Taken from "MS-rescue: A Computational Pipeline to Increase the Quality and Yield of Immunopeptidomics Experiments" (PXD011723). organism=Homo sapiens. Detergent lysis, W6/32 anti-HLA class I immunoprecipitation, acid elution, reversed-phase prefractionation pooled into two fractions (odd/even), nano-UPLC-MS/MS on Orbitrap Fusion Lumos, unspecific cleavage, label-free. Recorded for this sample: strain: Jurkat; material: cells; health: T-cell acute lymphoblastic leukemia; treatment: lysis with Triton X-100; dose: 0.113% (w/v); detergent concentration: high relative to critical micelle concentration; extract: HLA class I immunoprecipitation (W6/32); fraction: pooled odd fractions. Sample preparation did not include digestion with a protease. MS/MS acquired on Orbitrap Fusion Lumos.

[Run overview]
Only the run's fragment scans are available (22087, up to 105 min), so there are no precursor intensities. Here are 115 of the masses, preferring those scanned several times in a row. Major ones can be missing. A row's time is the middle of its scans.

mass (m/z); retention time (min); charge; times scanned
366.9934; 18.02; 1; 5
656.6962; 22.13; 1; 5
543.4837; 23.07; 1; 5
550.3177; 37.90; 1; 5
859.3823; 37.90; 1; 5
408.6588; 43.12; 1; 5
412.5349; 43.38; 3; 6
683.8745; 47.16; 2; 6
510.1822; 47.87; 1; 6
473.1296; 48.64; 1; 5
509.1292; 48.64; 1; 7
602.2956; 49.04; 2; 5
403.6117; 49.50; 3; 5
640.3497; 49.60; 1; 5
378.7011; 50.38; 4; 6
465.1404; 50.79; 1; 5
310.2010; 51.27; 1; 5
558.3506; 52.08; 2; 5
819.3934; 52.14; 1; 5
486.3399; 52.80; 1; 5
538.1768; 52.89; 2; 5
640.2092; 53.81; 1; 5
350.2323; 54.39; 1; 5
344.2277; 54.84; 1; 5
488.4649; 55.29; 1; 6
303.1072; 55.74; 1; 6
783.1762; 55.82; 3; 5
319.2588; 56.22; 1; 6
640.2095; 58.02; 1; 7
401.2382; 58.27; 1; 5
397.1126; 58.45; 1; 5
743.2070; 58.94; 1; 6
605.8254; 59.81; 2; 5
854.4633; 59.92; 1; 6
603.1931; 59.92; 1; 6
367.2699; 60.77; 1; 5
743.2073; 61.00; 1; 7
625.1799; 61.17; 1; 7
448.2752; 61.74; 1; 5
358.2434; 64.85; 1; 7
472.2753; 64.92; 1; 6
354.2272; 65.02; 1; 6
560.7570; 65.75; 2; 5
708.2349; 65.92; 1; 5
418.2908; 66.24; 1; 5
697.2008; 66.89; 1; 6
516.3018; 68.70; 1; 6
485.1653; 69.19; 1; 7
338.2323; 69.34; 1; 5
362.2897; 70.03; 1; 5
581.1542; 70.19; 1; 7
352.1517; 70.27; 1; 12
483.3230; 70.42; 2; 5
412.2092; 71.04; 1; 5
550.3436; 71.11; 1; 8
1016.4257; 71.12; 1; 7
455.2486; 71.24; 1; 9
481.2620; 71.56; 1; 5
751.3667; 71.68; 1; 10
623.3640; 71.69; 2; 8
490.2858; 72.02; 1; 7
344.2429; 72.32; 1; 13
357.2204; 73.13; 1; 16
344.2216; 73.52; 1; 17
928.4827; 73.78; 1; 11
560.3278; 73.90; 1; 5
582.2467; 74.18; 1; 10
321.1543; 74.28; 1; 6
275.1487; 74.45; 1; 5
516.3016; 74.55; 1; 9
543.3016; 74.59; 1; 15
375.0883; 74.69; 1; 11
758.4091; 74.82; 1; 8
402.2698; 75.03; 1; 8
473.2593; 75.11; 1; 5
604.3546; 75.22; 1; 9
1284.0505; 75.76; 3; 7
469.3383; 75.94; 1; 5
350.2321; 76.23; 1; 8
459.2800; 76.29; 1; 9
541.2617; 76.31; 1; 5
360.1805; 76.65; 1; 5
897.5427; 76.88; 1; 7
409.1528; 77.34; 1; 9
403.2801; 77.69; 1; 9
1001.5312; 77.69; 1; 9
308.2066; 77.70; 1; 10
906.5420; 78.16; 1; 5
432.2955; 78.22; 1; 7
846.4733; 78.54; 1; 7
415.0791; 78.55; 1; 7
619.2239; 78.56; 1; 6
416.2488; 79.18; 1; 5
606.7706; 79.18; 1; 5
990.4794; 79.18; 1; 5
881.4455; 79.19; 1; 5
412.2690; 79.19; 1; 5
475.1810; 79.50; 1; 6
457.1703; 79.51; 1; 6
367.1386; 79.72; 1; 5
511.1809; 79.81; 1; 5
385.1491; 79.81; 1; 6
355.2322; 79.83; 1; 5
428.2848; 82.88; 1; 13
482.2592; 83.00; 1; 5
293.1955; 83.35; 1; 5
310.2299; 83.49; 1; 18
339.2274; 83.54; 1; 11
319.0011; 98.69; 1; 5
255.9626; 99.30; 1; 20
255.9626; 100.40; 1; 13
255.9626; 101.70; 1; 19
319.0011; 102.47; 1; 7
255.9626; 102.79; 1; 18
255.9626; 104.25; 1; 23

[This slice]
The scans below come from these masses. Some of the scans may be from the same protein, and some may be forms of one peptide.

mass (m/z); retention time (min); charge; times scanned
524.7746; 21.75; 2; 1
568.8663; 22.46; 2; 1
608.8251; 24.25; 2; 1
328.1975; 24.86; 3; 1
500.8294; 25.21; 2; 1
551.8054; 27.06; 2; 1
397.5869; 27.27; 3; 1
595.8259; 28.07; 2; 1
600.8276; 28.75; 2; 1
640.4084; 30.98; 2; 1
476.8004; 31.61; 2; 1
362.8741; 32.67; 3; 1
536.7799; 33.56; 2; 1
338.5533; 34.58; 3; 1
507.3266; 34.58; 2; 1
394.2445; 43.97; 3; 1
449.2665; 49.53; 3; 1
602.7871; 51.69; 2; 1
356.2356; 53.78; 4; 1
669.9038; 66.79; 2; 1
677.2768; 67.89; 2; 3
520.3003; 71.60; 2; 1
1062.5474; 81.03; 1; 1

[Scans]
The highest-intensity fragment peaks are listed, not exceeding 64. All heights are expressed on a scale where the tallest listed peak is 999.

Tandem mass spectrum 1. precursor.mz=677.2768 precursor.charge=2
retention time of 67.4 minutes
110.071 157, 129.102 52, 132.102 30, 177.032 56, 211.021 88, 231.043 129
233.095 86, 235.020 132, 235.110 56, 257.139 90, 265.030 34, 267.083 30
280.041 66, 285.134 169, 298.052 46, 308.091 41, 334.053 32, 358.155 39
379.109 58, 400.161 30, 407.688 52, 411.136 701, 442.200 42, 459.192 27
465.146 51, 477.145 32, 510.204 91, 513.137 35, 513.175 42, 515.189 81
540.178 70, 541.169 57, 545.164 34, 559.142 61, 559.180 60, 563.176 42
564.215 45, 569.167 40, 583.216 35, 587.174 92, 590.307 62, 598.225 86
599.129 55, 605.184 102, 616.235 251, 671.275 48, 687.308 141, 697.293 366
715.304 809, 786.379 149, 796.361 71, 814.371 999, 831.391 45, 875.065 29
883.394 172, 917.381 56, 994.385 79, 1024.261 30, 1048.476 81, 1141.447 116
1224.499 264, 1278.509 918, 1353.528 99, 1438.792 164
Potential peptides: not identified

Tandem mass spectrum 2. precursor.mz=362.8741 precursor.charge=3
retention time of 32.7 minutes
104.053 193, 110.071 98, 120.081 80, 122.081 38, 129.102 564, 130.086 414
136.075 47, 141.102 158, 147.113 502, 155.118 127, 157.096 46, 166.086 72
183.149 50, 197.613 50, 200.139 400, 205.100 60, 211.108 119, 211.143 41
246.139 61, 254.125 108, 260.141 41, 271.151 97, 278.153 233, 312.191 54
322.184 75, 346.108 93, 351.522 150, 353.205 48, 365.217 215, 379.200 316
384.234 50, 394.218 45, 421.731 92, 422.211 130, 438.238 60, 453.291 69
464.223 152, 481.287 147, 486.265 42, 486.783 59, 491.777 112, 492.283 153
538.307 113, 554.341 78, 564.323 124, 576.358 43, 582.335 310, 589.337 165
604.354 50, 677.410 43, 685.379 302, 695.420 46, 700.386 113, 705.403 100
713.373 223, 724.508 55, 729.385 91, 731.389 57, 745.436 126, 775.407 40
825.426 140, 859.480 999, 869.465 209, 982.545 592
Potential peptides:
* NINRPLTMK (secure, 99%)
Annotation:
859.48: y7
129.10: y1-H2O
147.11: y1
130.09: y1-NH3
200.14: a2
379.20: y3
278.15: y2
104.05: immonium M
589.34: y5
492.28: y4
481.29: internal-INRP
745.44: y6
211.11: b2-NH3
421.73: y7-NH3++
486.78: y8++
312.19: internal-PLT
384.23: internal-INR
260.14: y2-H2O

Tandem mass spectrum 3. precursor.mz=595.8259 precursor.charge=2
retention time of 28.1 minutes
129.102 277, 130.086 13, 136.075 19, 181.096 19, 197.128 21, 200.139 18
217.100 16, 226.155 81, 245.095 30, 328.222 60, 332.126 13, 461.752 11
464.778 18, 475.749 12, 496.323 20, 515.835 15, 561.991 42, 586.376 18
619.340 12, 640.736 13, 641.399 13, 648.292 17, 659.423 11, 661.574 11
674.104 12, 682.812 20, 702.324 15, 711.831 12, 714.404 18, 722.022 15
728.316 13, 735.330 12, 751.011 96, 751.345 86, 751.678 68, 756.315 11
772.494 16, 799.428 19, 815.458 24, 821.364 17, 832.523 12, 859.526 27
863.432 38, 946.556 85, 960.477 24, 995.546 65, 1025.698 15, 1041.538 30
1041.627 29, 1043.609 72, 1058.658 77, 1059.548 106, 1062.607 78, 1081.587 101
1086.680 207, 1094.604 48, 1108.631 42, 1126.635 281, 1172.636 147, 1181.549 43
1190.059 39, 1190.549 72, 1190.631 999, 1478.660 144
Potential peptides:
* M[Oxidation]PSSSKTKPVL (probable, 90%)
Annotation:
1059.55: b10
946.56: y9
1043.61: y10
995.55: b10-CH4SO
328.22: y3
863.43: b8
1041.54: b10-H2O
245.10: b2
859.53: y8
960.48: b9
799.43: b8-CH4SO
181.10: b2-CH4SO
464.78: y9-H2O++
772.49: y7
217.10: a2
332.13: b3
735.33: b7

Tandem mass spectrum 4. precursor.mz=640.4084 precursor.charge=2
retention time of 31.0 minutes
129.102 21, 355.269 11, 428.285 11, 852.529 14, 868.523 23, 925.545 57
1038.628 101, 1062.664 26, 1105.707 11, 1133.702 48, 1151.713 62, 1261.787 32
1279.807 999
Potential peptides:
* KLLGPSKGAPLAK (secure, 99%)
Annotation:
1279.81: parent
1038.63: y11
1151.71: y12
925.55: y10
1133.70: b12
1062.66: b11
868.52: y9
129.10: y1-H2O
852.53: b9
1105.71: a12
428.29: y4
355.27: b3

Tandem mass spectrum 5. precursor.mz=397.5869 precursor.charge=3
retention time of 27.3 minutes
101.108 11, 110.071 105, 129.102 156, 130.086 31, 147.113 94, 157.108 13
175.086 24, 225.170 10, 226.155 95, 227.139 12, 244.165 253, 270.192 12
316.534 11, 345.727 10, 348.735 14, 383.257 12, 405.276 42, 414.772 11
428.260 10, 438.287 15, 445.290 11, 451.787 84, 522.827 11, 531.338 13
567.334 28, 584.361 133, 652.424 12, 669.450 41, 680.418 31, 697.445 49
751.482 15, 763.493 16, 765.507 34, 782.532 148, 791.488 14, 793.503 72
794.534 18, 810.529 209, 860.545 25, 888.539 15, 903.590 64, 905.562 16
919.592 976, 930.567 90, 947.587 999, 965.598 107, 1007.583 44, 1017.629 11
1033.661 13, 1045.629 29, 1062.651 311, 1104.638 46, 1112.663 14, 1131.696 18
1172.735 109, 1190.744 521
Potential peptides:
* RITGRLIHPK (secure, 99%)
Annotation:
947.59: b8
919.59: a8
1190.74: parent
244.17: y2
810.53: b7
129.10: y1-H2O
782.53: a7
584.36: b5
110.07: immonium H
226.16: y2-H2O
147.11: y1
930.57: b8-NH3
793.50: b7-NH3
697.45: b6
669.45: a6
130.09: y1-NH3
680.42: b6-NH3
567.33: b5-NH3
763.49: y6
270.19: b2
227.14: y2-NH3
101.11: immonium K
522.83: b9++
428.26: b4

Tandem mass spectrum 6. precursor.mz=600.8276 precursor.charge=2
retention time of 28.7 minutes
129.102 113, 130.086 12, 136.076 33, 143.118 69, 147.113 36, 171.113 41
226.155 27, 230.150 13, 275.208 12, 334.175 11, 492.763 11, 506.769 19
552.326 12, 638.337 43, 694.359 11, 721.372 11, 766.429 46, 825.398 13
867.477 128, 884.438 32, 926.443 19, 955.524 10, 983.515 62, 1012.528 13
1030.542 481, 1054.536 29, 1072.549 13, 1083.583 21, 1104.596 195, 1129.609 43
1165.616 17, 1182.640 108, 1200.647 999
Potential peptides:
* AVYTKMMTKK (secure, 99%)
Annotation:
1200.65: parent
1030.54: y8
867.48: y7
129.10: y1-H2O
143.12: a2
766.43: y6
638.34: y5
1129.61: y9
171.11: b2
147.11: y1
136.08: immonium Y
1054.54: b9
506.77: y8-H2O++
926.44: b8
825.40: b7
1012.53: y8-H2O
275.21: y2
130.09: y1-NH3
694.36: b6
334.18: b3

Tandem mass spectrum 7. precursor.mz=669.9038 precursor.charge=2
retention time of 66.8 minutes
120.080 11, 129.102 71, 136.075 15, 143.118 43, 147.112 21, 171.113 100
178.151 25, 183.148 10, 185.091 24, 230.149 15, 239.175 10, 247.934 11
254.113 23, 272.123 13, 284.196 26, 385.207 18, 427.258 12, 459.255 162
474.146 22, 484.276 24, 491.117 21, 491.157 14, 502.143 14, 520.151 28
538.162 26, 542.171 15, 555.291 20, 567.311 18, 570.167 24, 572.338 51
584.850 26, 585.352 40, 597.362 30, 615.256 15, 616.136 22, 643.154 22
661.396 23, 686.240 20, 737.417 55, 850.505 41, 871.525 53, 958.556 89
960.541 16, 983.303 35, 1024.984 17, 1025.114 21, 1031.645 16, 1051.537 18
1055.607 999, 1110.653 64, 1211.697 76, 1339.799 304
Potential peptides:
* AVIPSSIVLPSQK (secure, 98%)
Annotation:
1055.61: y10
459.26: y4
171.11: b2
958.56: y9
129.10: y1-H2O
871.53: y8
572.34: y5
143.12: a2
597.36: internal-PSSIVL
284.20: b3
584.85: y11++
185.09: internal-PS
484.28: internal-PSSIV
254.11: internal-PSS-H2O
147.11: y1
385.21: internal-IPSS
272.12: internal-PSS
427.26: y8-H2O++

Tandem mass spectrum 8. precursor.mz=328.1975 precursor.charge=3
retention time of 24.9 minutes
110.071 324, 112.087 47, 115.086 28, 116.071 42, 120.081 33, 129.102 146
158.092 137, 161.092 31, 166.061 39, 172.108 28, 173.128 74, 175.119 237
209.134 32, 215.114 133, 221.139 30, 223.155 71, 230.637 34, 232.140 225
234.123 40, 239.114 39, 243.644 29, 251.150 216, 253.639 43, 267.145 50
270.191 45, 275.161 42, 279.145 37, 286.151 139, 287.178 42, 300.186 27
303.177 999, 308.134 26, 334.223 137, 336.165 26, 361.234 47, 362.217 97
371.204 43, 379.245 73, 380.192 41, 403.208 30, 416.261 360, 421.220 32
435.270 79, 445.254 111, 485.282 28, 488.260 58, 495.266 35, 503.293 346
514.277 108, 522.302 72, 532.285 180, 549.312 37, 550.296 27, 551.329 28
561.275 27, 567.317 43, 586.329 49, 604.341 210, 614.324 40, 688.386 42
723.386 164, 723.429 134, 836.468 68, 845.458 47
Potential peptides:
* KLHTSIAGR (secure, 99%)
Annotation:
303.18: y3
416.26: y4
503.29: y5
110.07: immonium H
175.12: y1
232.14: y2
251.15: internal-LH
604.34: y6
723.39: y7-H2O
286.15: y3-NH3
158.09: y1-NH3
215.11: y2-NH3
362.22: b3-NH3
379.25: b3
223.16: internal-LH-CO
836.47: y8-H2O
586.33: y6-H2O
112.09: immonium R-NH3
361.23: b3-H2O
371.20: y7++
275.16: b5-H2O++
239.11: internal-HT
549.31: b5-H2O
485.28: y5-H2O
550.30: b5-NH3

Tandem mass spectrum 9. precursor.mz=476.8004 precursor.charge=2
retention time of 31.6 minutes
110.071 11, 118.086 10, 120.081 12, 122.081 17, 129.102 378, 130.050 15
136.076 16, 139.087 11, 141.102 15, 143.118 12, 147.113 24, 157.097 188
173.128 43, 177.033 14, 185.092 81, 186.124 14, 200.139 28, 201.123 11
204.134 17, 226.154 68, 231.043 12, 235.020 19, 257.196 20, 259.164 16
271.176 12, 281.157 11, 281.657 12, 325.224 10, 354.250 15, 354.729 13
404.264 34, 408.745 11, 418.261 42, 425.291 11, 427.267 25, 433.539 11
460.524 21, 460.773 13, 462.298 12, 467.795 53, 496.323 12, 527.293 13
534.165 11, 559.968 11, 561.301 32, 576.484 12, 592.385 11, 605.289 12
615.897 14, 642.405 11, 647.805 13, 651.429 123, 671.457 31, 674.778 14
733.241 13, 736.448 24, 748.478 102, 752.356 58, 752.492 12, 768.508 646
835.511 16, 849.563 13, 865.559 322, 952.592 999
Potential peptides:
* SPPKRGLVV (secure, 98%)
Annotation:
952.59: parent
768.51: y7
865.56: y8
157.10: a2
651.43: internal-PKRGLV
185.09: b2
467.80: parent-H2O++
418.26: b8++
671.46: y6
736.45: b7
835.51: b8
118.09: y1

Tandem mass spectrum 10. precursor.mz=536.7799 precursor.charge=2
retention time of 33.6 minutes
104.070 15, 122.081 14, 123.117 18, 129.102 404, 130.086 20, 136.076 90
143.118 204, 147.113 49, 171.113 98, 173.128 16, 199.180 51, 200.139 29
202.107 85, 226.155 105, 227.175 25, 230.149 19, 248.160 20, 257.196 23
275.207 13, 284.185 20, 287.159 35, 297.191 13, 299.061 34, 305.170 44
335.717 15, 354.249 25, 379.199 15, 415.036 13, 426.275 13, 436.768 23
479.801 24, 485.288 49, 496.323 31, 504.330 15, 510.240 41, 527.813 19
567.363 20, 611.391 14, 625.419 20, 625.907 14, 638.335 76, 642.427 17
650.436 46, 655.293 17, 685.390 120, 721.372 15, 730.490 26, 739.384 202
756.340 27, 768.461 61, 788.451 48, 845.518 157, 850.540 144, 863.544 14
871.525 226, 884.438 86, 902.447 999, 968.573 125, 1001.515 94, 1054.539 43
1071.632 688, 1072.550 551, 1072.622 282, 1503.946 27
Against scan 6, this peptide measures about 128.10 Da lighter. Recurring here: scan 6's b2 and y1. Moved by the same mass: that scan's y5 to 510.24 (y4 here), y6 to 638.34 (y5 here), y7 to 739.38 (y6 here), y8 to 902.45 (y7 here), y9 to 1001.52 (y8 here).
Potential peptides:
* AVYTKMMTK (secure, 99%)
Annotation:
902.45: y7
1072.55: parent
129.10: y1-H2O
143.12: a2
739.38: y6
171.11: b2
1001.52: y8
136.08: immonium Y
884.44: y7-H2O
638.34: y5
147.11: y1
510.24: y4
248.16: y2
130.09: y1-NH3
230.15: y2-H2O
721.37: y6-H2O
379.20: y3

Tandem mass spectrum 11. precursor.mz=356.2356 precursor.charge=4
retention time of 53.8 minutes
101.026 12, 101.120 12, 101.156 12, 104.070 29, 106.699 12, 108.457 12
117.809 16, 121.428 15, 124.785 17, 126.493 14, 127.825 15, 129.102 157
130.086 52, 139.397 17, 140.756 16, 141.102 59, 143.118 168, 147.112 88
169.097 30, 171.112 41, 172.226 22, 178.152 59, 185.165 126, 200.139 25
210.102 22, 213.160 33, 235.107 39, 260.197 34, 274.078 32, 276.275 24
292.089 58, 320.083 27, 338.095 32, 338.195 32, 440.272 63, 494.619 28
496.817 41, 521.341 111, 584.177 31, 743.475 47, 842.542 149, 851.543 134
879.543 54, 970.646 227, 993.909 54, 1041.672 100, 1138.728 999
Potential peptides:
* AVIPAKVVREVLK (secure, 99%)
Annotation:
1138.73: y10
970.65: y8
143.12: a2
129.10: y1-H2O
842.54: y7
185.17: internal-VI-CO
521.34: y9++
1041.67: y9
147.11: y1
141.10: internal-PA-CO
130.09: y1-NH3
743.48: y6
171.11: b2
260.20: y2
213.16: internal-VI
169.10: internal-PA
200.14: internal-AK

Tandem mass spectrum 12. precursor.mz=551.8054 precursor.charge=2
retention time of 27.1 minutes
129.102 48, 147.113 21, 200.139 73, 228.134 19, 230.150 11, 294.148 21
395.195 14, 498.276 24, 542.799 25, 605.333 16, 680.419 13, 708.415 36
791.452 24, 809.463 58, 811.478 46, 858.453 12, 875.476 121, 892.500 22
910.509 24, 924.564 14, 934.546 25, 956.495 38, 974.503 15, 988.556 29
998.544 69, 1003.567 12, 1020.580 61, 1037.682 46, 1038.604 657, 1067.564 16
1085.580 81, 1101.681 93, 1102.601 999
Against scan 2, the neutral mass is about 16.00 Da heavier. Shared peaks include scan 2's y1. Shifted by that mass: scan 2's y2 to 294.15, y3 to 395.20, y5 to 605.33, y7 to 875.48.
Potential peptides:
* NINRPLTM[Oxidation]K (secure, 99%)
Annotation:
1102.60: parent
875.48: y7
200.14: a2
809.46: b7
129.10: y1-H2O
811.48: y7-CH4SO
956.50: b8
708.42: b6
988.56: y8
542.80: parent-H2O++
791.45: b7-H2O
498.28: b4
892.50: b8-CH4SO
294.15: y2
147.11: y1
228.13: b2
605.33: y5
395.20: y3
924.56: y8-CH4SO
680.42: a6
858.45: y7-NH3
230.15: y2-CH4SO

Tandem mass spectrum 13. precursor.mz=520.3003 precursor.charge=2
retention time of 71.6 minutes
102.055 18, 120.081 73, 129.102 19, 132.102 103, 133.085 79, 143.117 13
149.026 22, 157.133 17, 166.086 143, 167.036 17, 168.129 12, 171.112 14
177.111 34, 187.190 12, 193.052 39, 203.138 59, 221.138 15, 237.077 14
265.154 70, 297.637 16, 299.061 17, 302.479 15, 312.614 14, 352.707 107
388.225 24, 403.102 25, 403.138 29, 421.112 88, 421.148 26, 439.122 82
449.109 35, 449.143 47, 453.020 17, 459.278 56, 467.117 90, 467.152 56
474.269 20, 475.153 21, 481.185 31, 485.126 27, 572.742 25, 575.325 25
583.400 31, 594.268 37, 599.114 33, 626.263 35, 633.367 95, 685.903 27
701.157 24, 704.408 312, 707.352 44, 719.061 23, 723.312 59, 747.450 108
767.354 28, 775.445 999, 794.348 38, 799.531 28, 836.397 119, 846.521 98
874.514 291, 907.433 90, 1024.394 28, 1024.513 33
Potential peptides:
* RYLTVAAVF (favoured, 80%)
* another sequence or form (outside chance, 20%)
Annotation:
775.45: b7
704.41: b6
874.51: b8
166.09: y1
747.45: a7
352.71: b6++
846.52: a8
633.37: b5
120.08: immonium F
265.15: y2
388.23: b7++
171.11: internal-VA
143.12: internal-VA-CO
Probable second peptide in the scan: IPHMDIEAL, charge 2, m/z 519.77; its peaks: y1 132.10, y2 203.14, b5 594.27, b6 707.35, b7 836.40, b8 907.43

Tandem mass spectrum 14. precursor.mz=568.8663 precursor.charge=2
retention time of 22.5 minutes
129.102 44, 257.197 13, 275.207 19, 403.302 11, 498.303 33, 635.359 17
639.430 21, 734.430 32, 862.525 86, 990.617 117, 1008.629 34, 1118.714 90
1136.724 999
Potential peptides:
* RLIDHVKKK (secure, 99%)
Annotation:
1136.72: parent
990.62: b8
862.53: b7
129.10: y1-H2O
498.30: b4
734.43: b6
639.43: y5
275.21: y2
635.36: b5
257.20: y2-H2O
403.30: y3

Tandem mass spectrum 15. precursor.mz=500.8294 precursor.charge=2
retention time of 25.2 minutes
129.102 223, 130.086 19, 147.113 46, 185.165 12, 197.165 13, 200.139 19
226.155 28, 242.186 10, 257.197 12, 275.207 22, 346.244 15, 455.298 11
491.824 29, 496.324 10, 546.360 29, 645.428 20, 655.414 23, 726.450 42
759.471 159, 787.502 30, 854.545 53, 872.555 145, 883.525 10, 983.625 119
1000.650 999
Potential peptides:
* KINVTVAKK (secure, 99%)
Annotation:
1000.65: parent
129.10: y1-H2O
759.47: y7
872.56: y8
854.55: b8
147.11: y1
726.45: b7
491.82: parent-H2O++
546.36: y5
655.41: b6
275.21: y2
645.43: y6
130.09: y1-NH3
346.24: y3
257.20: y2-H2O
455.30: b4
242.19: b2

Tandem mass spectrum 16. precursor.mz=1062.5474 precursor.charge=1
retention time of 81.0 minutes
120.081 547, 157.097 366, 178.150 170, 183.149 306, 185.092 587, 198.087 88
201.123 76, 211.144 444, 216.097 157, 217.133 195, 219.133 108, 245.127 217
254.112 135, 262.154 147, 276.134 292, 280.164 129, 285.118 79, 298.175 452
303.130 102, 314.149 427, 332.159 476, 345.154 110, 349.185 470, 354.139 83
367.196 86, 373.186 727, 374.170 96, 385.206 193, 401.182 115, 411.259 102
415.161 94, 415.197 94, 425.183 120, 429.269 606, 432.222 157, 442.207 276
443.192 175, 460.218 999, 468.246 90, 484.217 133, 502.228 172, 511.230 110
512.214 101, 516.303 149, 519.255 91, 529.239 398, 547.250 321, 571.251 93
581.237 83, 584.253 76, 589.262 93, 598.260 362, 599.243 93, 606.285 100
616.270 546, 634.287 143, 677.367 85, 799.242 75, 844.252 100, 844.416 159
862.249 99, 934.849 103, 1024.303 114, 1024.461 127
Potential peptides:
* SPFQSSPLSL (secure, 99%)
Annotation:
460.22: b4
373.19: internal-PFQ
429.27: y4
185.09: b2
120.08: immonium F
616.27: b6-H2O
332.16: b3
298.18: internal-SPL
529.24: b5-H2O
157.10: a2
547.25: b5
385.21: internal-SSPL
844.42: b8
432.22: a4
516.30: y5
634.29: b6
280.16: internal-SPL-H2O
219.13: y2
303.13: internal-QSS
411.26: y4-H2O
606.29: a6
519.26: a5
285.12: internal-QSS-H2O
201.12: y2-H2O

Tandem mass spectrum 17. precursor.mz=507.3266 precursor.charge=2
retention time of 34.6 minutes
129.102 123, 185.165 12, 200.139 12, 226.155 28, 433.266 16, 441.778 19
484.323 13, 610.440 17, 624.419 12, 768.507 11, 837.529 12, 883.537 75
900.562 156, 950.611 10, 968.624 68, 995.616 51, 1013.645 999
Potential peptides:
* IVRKIGTNL (secure, 99%)
Annotation:
1013.65: parent
900.56: y8
883.54: y8-NH3
441.78: b8++
610.44: b5
433.27: b8-NH3++
185.17: a2
768.51: b7

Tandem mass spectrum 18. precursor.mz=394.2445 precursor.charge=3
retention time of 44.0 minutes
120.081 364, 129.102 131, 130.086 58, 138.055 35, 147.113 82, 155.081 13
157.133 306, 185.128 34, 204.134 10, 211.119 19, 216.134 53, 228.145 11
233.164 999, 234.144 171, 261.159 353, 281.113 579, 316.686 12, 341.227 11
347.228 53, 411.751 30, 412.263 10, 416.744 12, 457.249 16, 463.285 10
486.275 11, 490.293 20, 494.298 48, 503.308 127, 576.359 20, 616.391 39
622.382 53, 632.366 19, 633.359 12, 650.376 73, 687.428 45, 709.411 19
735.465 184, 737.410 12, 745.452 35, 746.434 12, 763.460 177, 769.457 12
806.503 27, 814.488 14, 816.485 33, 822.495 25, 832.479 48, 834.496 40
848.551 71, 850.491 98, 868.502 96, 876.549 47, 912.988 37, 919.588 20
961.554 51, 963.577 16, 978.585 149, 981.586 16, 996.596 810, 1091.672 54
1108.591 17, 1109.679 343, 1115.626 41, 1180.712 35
Potential peptides:
* AIARFKFLSK (secure, 99%)
Annotation:
233.16: internal-FL-CO
996.60: y8
120.08: immonium F
261.16: internal-FL
1109.68: y9
157.13: a2
234.14: y2
978.59: y8-H2O
129.10: y1-H2O
503.31: internal-ARFK
147.11: y1
130.09: y1-NH3
1091.67: y9-H2O
216.13: y2-H2O
347.23: y3
494.30: y4
687.43: b6
834.50: b7
1180.71: parent
185.13: b2
816.49: b7-H2O
806.50: a7
490.29: y8-NH3++
769.46: y6
341.23: internal-IAR
228.15: internal-AR
412.26: b4
463.29: y7++

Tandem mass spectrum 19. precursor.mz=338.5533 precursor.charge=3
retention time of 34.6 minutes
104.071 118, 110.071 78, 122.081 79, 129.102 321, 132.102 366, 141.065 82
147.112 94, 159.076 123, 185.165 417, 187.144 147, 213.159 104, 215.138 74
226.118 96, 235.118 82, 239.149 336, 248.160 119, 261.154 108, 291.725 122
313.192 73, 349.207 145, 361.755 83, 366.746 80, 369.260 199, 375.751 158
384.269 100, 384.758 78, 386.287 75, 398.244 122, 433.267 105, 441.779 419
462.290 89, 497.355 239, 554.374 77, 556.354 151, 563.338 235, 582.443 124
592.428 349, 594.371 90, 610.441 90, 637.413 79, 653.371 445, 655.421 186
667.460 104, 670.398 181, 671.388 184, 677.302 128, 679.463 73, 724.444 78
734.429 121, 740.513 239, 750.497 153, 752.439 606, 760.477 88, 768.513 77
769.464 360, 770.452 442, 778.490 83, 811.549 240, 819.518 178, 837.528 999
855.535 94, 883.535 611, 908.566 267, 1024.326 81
Same neutral mass as scan 17, at another charge and at about the same time. Shared peaks include scan 17's b5, b7 and b8++.
Potential peptides:
* IVRKIGTNL (secure, 98%)
Annotation:
883.54: y8-NH3
441.78: b8++
185.17: a2
132.10: y1
592.43: b5-H2O
740.51: a7
497.36: b4
369.26: b3
375.75: b7-H2O++
750.50: b7-H2O
582.44: a5
433.27: b8-NH3++
667.46: b6
213.16: b2
384.27: internal-VRK
610.44: b5
384.76: b7++
768.51: b7

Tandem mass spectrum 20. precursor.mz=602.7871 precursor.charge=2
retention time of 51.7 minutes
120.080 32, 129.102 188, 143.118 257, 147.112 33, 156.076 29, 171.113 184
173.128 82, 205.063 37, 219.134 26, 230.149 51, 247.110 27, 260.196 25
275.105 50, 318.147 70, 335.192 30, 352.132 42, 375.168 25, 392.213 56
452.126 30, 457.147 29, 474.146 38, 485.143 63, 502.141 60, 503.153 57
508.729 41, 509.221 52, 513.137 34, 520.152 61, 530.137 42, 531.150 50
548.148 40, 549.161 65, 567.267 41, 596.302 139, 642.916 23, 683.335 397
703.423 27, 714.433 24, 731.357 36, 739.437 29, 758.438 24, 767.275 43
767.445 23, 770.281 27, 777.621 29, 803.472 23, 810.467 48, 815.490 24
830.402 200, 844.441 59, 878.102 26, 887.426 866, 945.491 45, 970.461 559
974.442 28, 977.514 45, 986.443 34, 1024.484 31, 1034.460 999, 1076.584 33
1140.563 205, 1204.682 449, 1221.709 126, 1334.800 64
Potential peptides:
* AVM[Oxidation]GFSGFGSTK (secure, 99%)
Annotation:
1034.46: y10
887.43: y9
970.46: y10-CH4SO
683.34: y7
143.12: a2
830.40: y8
129.10: y1-H2O
171.11: b2
596.30: y6
318.15: b3
392.21: y4
509.22: y10-NH3++
230.15: y2-H2O
352.13: internal-M[Oxidation]GF
567.27: y11++
508.73: y10-H2O++
205.06: internal-M[Oxidation]G
147.11: y1
120.08: immonium F
335.19: y3
247.11: internal-VM[Oxidation]
375.17: b4

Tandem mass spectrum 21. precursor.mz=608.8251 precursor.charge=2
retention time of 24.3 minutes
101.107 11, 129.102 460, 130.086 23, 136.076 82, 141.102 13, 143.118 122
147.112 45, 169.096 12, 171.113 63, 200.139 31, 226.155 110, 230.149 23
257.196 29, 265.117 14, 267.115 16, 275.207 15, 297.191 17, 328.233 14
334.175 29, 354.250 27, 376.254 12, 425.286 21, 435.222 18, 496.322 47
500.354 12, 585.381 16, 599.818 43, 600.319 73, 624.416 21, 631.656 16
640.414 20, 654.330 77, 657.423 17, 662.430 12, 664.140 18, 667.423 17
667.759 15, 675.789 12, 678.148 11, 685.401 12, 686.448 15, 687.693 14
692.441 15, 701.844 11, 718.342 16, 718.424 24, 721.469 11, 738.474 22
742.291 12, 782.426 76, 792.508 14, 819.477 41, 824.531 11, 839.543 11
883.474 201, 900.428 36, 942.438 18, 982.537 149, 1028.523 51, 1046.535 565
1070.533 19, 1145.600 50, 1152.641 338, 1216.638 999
Compared with scan 6, this peptide measures about 16.00 Da heavier. Shared peaks include that scan's b2, b3, y1 and y2. Shifted by that mass: that scan's b8 to 942.44, b9 to 1070.53, y5 to 654.33, y6 to 782.43, y7 to 883.47.
Potential peptides:
* AVYTKM[Oxidation]MTKK (uncertain, 55%)
* AVYTKMM[Oxidation]TKK (uncertain, 45%)
These differ only in where the modification sits.
Annotation, assuming the first:
1216.64: parent
1046.54: y8
129.10: y1-H2O
883.47: y7
982.54: y8-CH4SO
143.12: a2
136.08: immonium Y
654.33: y5
782.43: y6
171.11: b2
1028.52: y8-H2O
1145.60: y9
147.11: y1
599.82: parent-H2O++
819.48: y7-CH4SO
334.18: b3
257.20: y2-H2O
718.42: y6-CH4SO
130.09: y1-NH3
1070.53: b9
435.22: b4
942.44: b8
275.21: y2
376.25: y3
101.11: immonium K

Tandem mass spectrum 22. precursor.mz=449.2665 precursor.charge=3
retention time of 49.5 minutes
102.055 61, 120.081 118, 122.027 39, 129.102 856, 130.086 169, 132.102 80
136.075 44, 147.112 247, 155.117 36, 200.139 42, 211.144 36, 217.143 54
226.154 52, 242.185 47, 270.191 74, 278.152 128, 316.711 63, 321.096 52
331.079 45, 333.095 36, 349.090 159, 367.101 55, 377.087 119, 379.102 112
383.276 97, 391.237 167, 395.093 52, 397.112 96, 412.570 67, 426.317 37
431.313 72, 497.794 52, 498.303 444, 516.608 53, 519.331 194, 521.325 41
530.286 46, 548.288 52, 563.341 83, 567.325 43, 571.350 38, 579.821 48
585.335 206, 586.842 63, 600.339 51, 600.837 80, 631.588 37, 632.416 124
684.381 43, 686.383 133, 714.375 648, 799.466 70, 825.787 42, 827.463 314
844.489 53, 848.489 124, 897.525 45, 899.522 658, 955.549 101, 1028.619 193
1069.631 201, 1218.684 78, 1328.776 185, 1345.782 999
Potential peptides:
* RLLDSEIKIMK (secure, 99%)
Annotation:
1345.78: parent
129.10: y1-H2O
714.38: b6
498.30: b4
827.46: b7
147.11: y1
585.34: b5
519.33: y4
130.09: y1-NH3
391.24: y3
686.38: a6
278.15: y2
632.42: y5
848.49: y7
955.55: b8
383.28: b3
270.19: b2
799.47: a7
316.71: y5++
102.06: immonium E
600.34: b10++
530.29: y9-NH3++
567.33: b5-H2O

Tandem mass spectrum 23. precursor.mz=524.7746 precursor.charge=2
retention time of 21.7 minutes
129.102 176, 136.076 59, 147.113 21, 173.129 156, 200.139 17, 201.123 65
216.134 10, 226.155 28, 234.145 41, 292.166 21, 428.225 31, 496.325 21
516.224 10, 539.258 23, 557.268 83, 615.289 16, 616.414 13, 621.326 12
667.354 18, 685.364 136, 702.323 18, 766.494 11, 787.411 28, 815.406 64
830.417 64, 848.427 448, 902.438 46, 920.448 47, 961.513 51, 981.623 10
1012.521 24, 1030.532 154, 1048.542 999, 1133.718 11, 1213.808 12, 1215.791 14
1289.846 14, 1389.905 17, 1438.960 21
Potential peptides:
* SLYKEGHSK (secure, 99%)
Annotation:
1048.54: parent
848.43: y7
129.10: y1-H2O
173.13: a2
685.36: y6
557.27: y5
201.12: b2
830.42: y7-H2O
815.41: b7
136.08: immonium Y
961.51: y8
902.44: b8
234.15: y2
428.23: y4
787.41: a7
539.26: y5-H2O
147.11: y1
292.17: internal-YK
667.35: y6-H2O
621.33: b5
216.13: y2-H2O

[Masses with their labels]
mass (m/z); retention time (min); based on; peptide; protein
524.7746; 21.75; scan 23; SLYKEGHSK; CHD4 (or a close relative)
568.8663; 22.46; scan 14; RLIDHVKKK; DDX42
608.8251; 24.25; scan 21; AVYTKM[Oxidation]MTKK (site uncertain); G6PD
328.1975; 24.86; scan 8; KLHTSIAGR; HMGCR
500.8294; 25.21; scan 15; KINVTVAKK; RBM28
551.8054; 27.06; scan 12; NINRPLTM[Oxidation]K; GATA3
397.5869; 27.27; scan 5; RITGRLIHPK; AK2
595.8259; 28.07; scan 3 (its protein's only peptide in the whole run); M[Oxidation]PSSSKTKPVL; MED12 (rests on one peptide)
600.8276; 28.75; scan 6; AVYTKMMTKK; G6PD
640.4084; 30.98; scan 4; KLLGPSKGAPLAK; RBM28
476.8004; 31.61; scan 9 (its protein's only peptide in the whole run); SPPKRGLVV; KPTN (rests on one peptide)
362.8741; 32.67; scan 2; NINRPLTMK; GATA3
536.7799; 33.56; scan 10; AVYTKMMTK; G6PD
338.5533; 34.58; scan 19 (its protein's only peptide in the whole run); IVRKIGTNL; MTFR1 (rests on one peptide)
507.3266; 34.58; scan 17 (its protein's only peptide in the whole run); IVRKIGTNL; MTFR1 (rests on one peptide)
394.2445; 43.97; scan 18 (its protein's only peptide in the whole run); AIARFKFLSK; ATP11B (rests on one peptide)
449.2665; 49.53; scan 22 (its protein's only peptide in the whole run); RLLDSEIKIMK; PSMC3 (rests on one peptide)
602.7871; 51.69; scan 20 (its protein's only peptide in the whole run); AVM[Oxidation]GFSGFGSTK; ZMAT2 (rests on one peptide)
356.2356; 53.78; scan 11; AVIPAKVVREVLK; HMGCR
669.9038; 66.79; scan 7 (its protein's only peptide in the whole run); AVIPSSIVLPSQK; UBOX5 (rests on one peptide)
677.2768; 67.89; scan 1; unknown; -
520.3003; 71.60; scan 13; RYLTVAAVF (uncertain); TUBB (or a close relative), if the peptide is right
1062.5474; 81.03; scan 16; SPFQSSPLSL; SREBF1

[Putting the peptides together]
- Scans 4 and 15: 2 peptides of RNA-binding protein 28 (RBM28, Q9NW13). These scans cover residues 72-80 and 740-752 of its 759 residues.
- Scans 6, 10 and 21: 2 peptides of Glucose-6-phosphate 1-dehydrogenase (G6PD, P11413). These scans cover residues 399-408 of its 515 residues.
- Scans 8 and 11: 2 peptides of 3-hydroxy-3-methylglutaryl-coenzyme A reductase (HMGCR, P04035). These scans cover residues 633-641 and 710-722 of its 888 residues.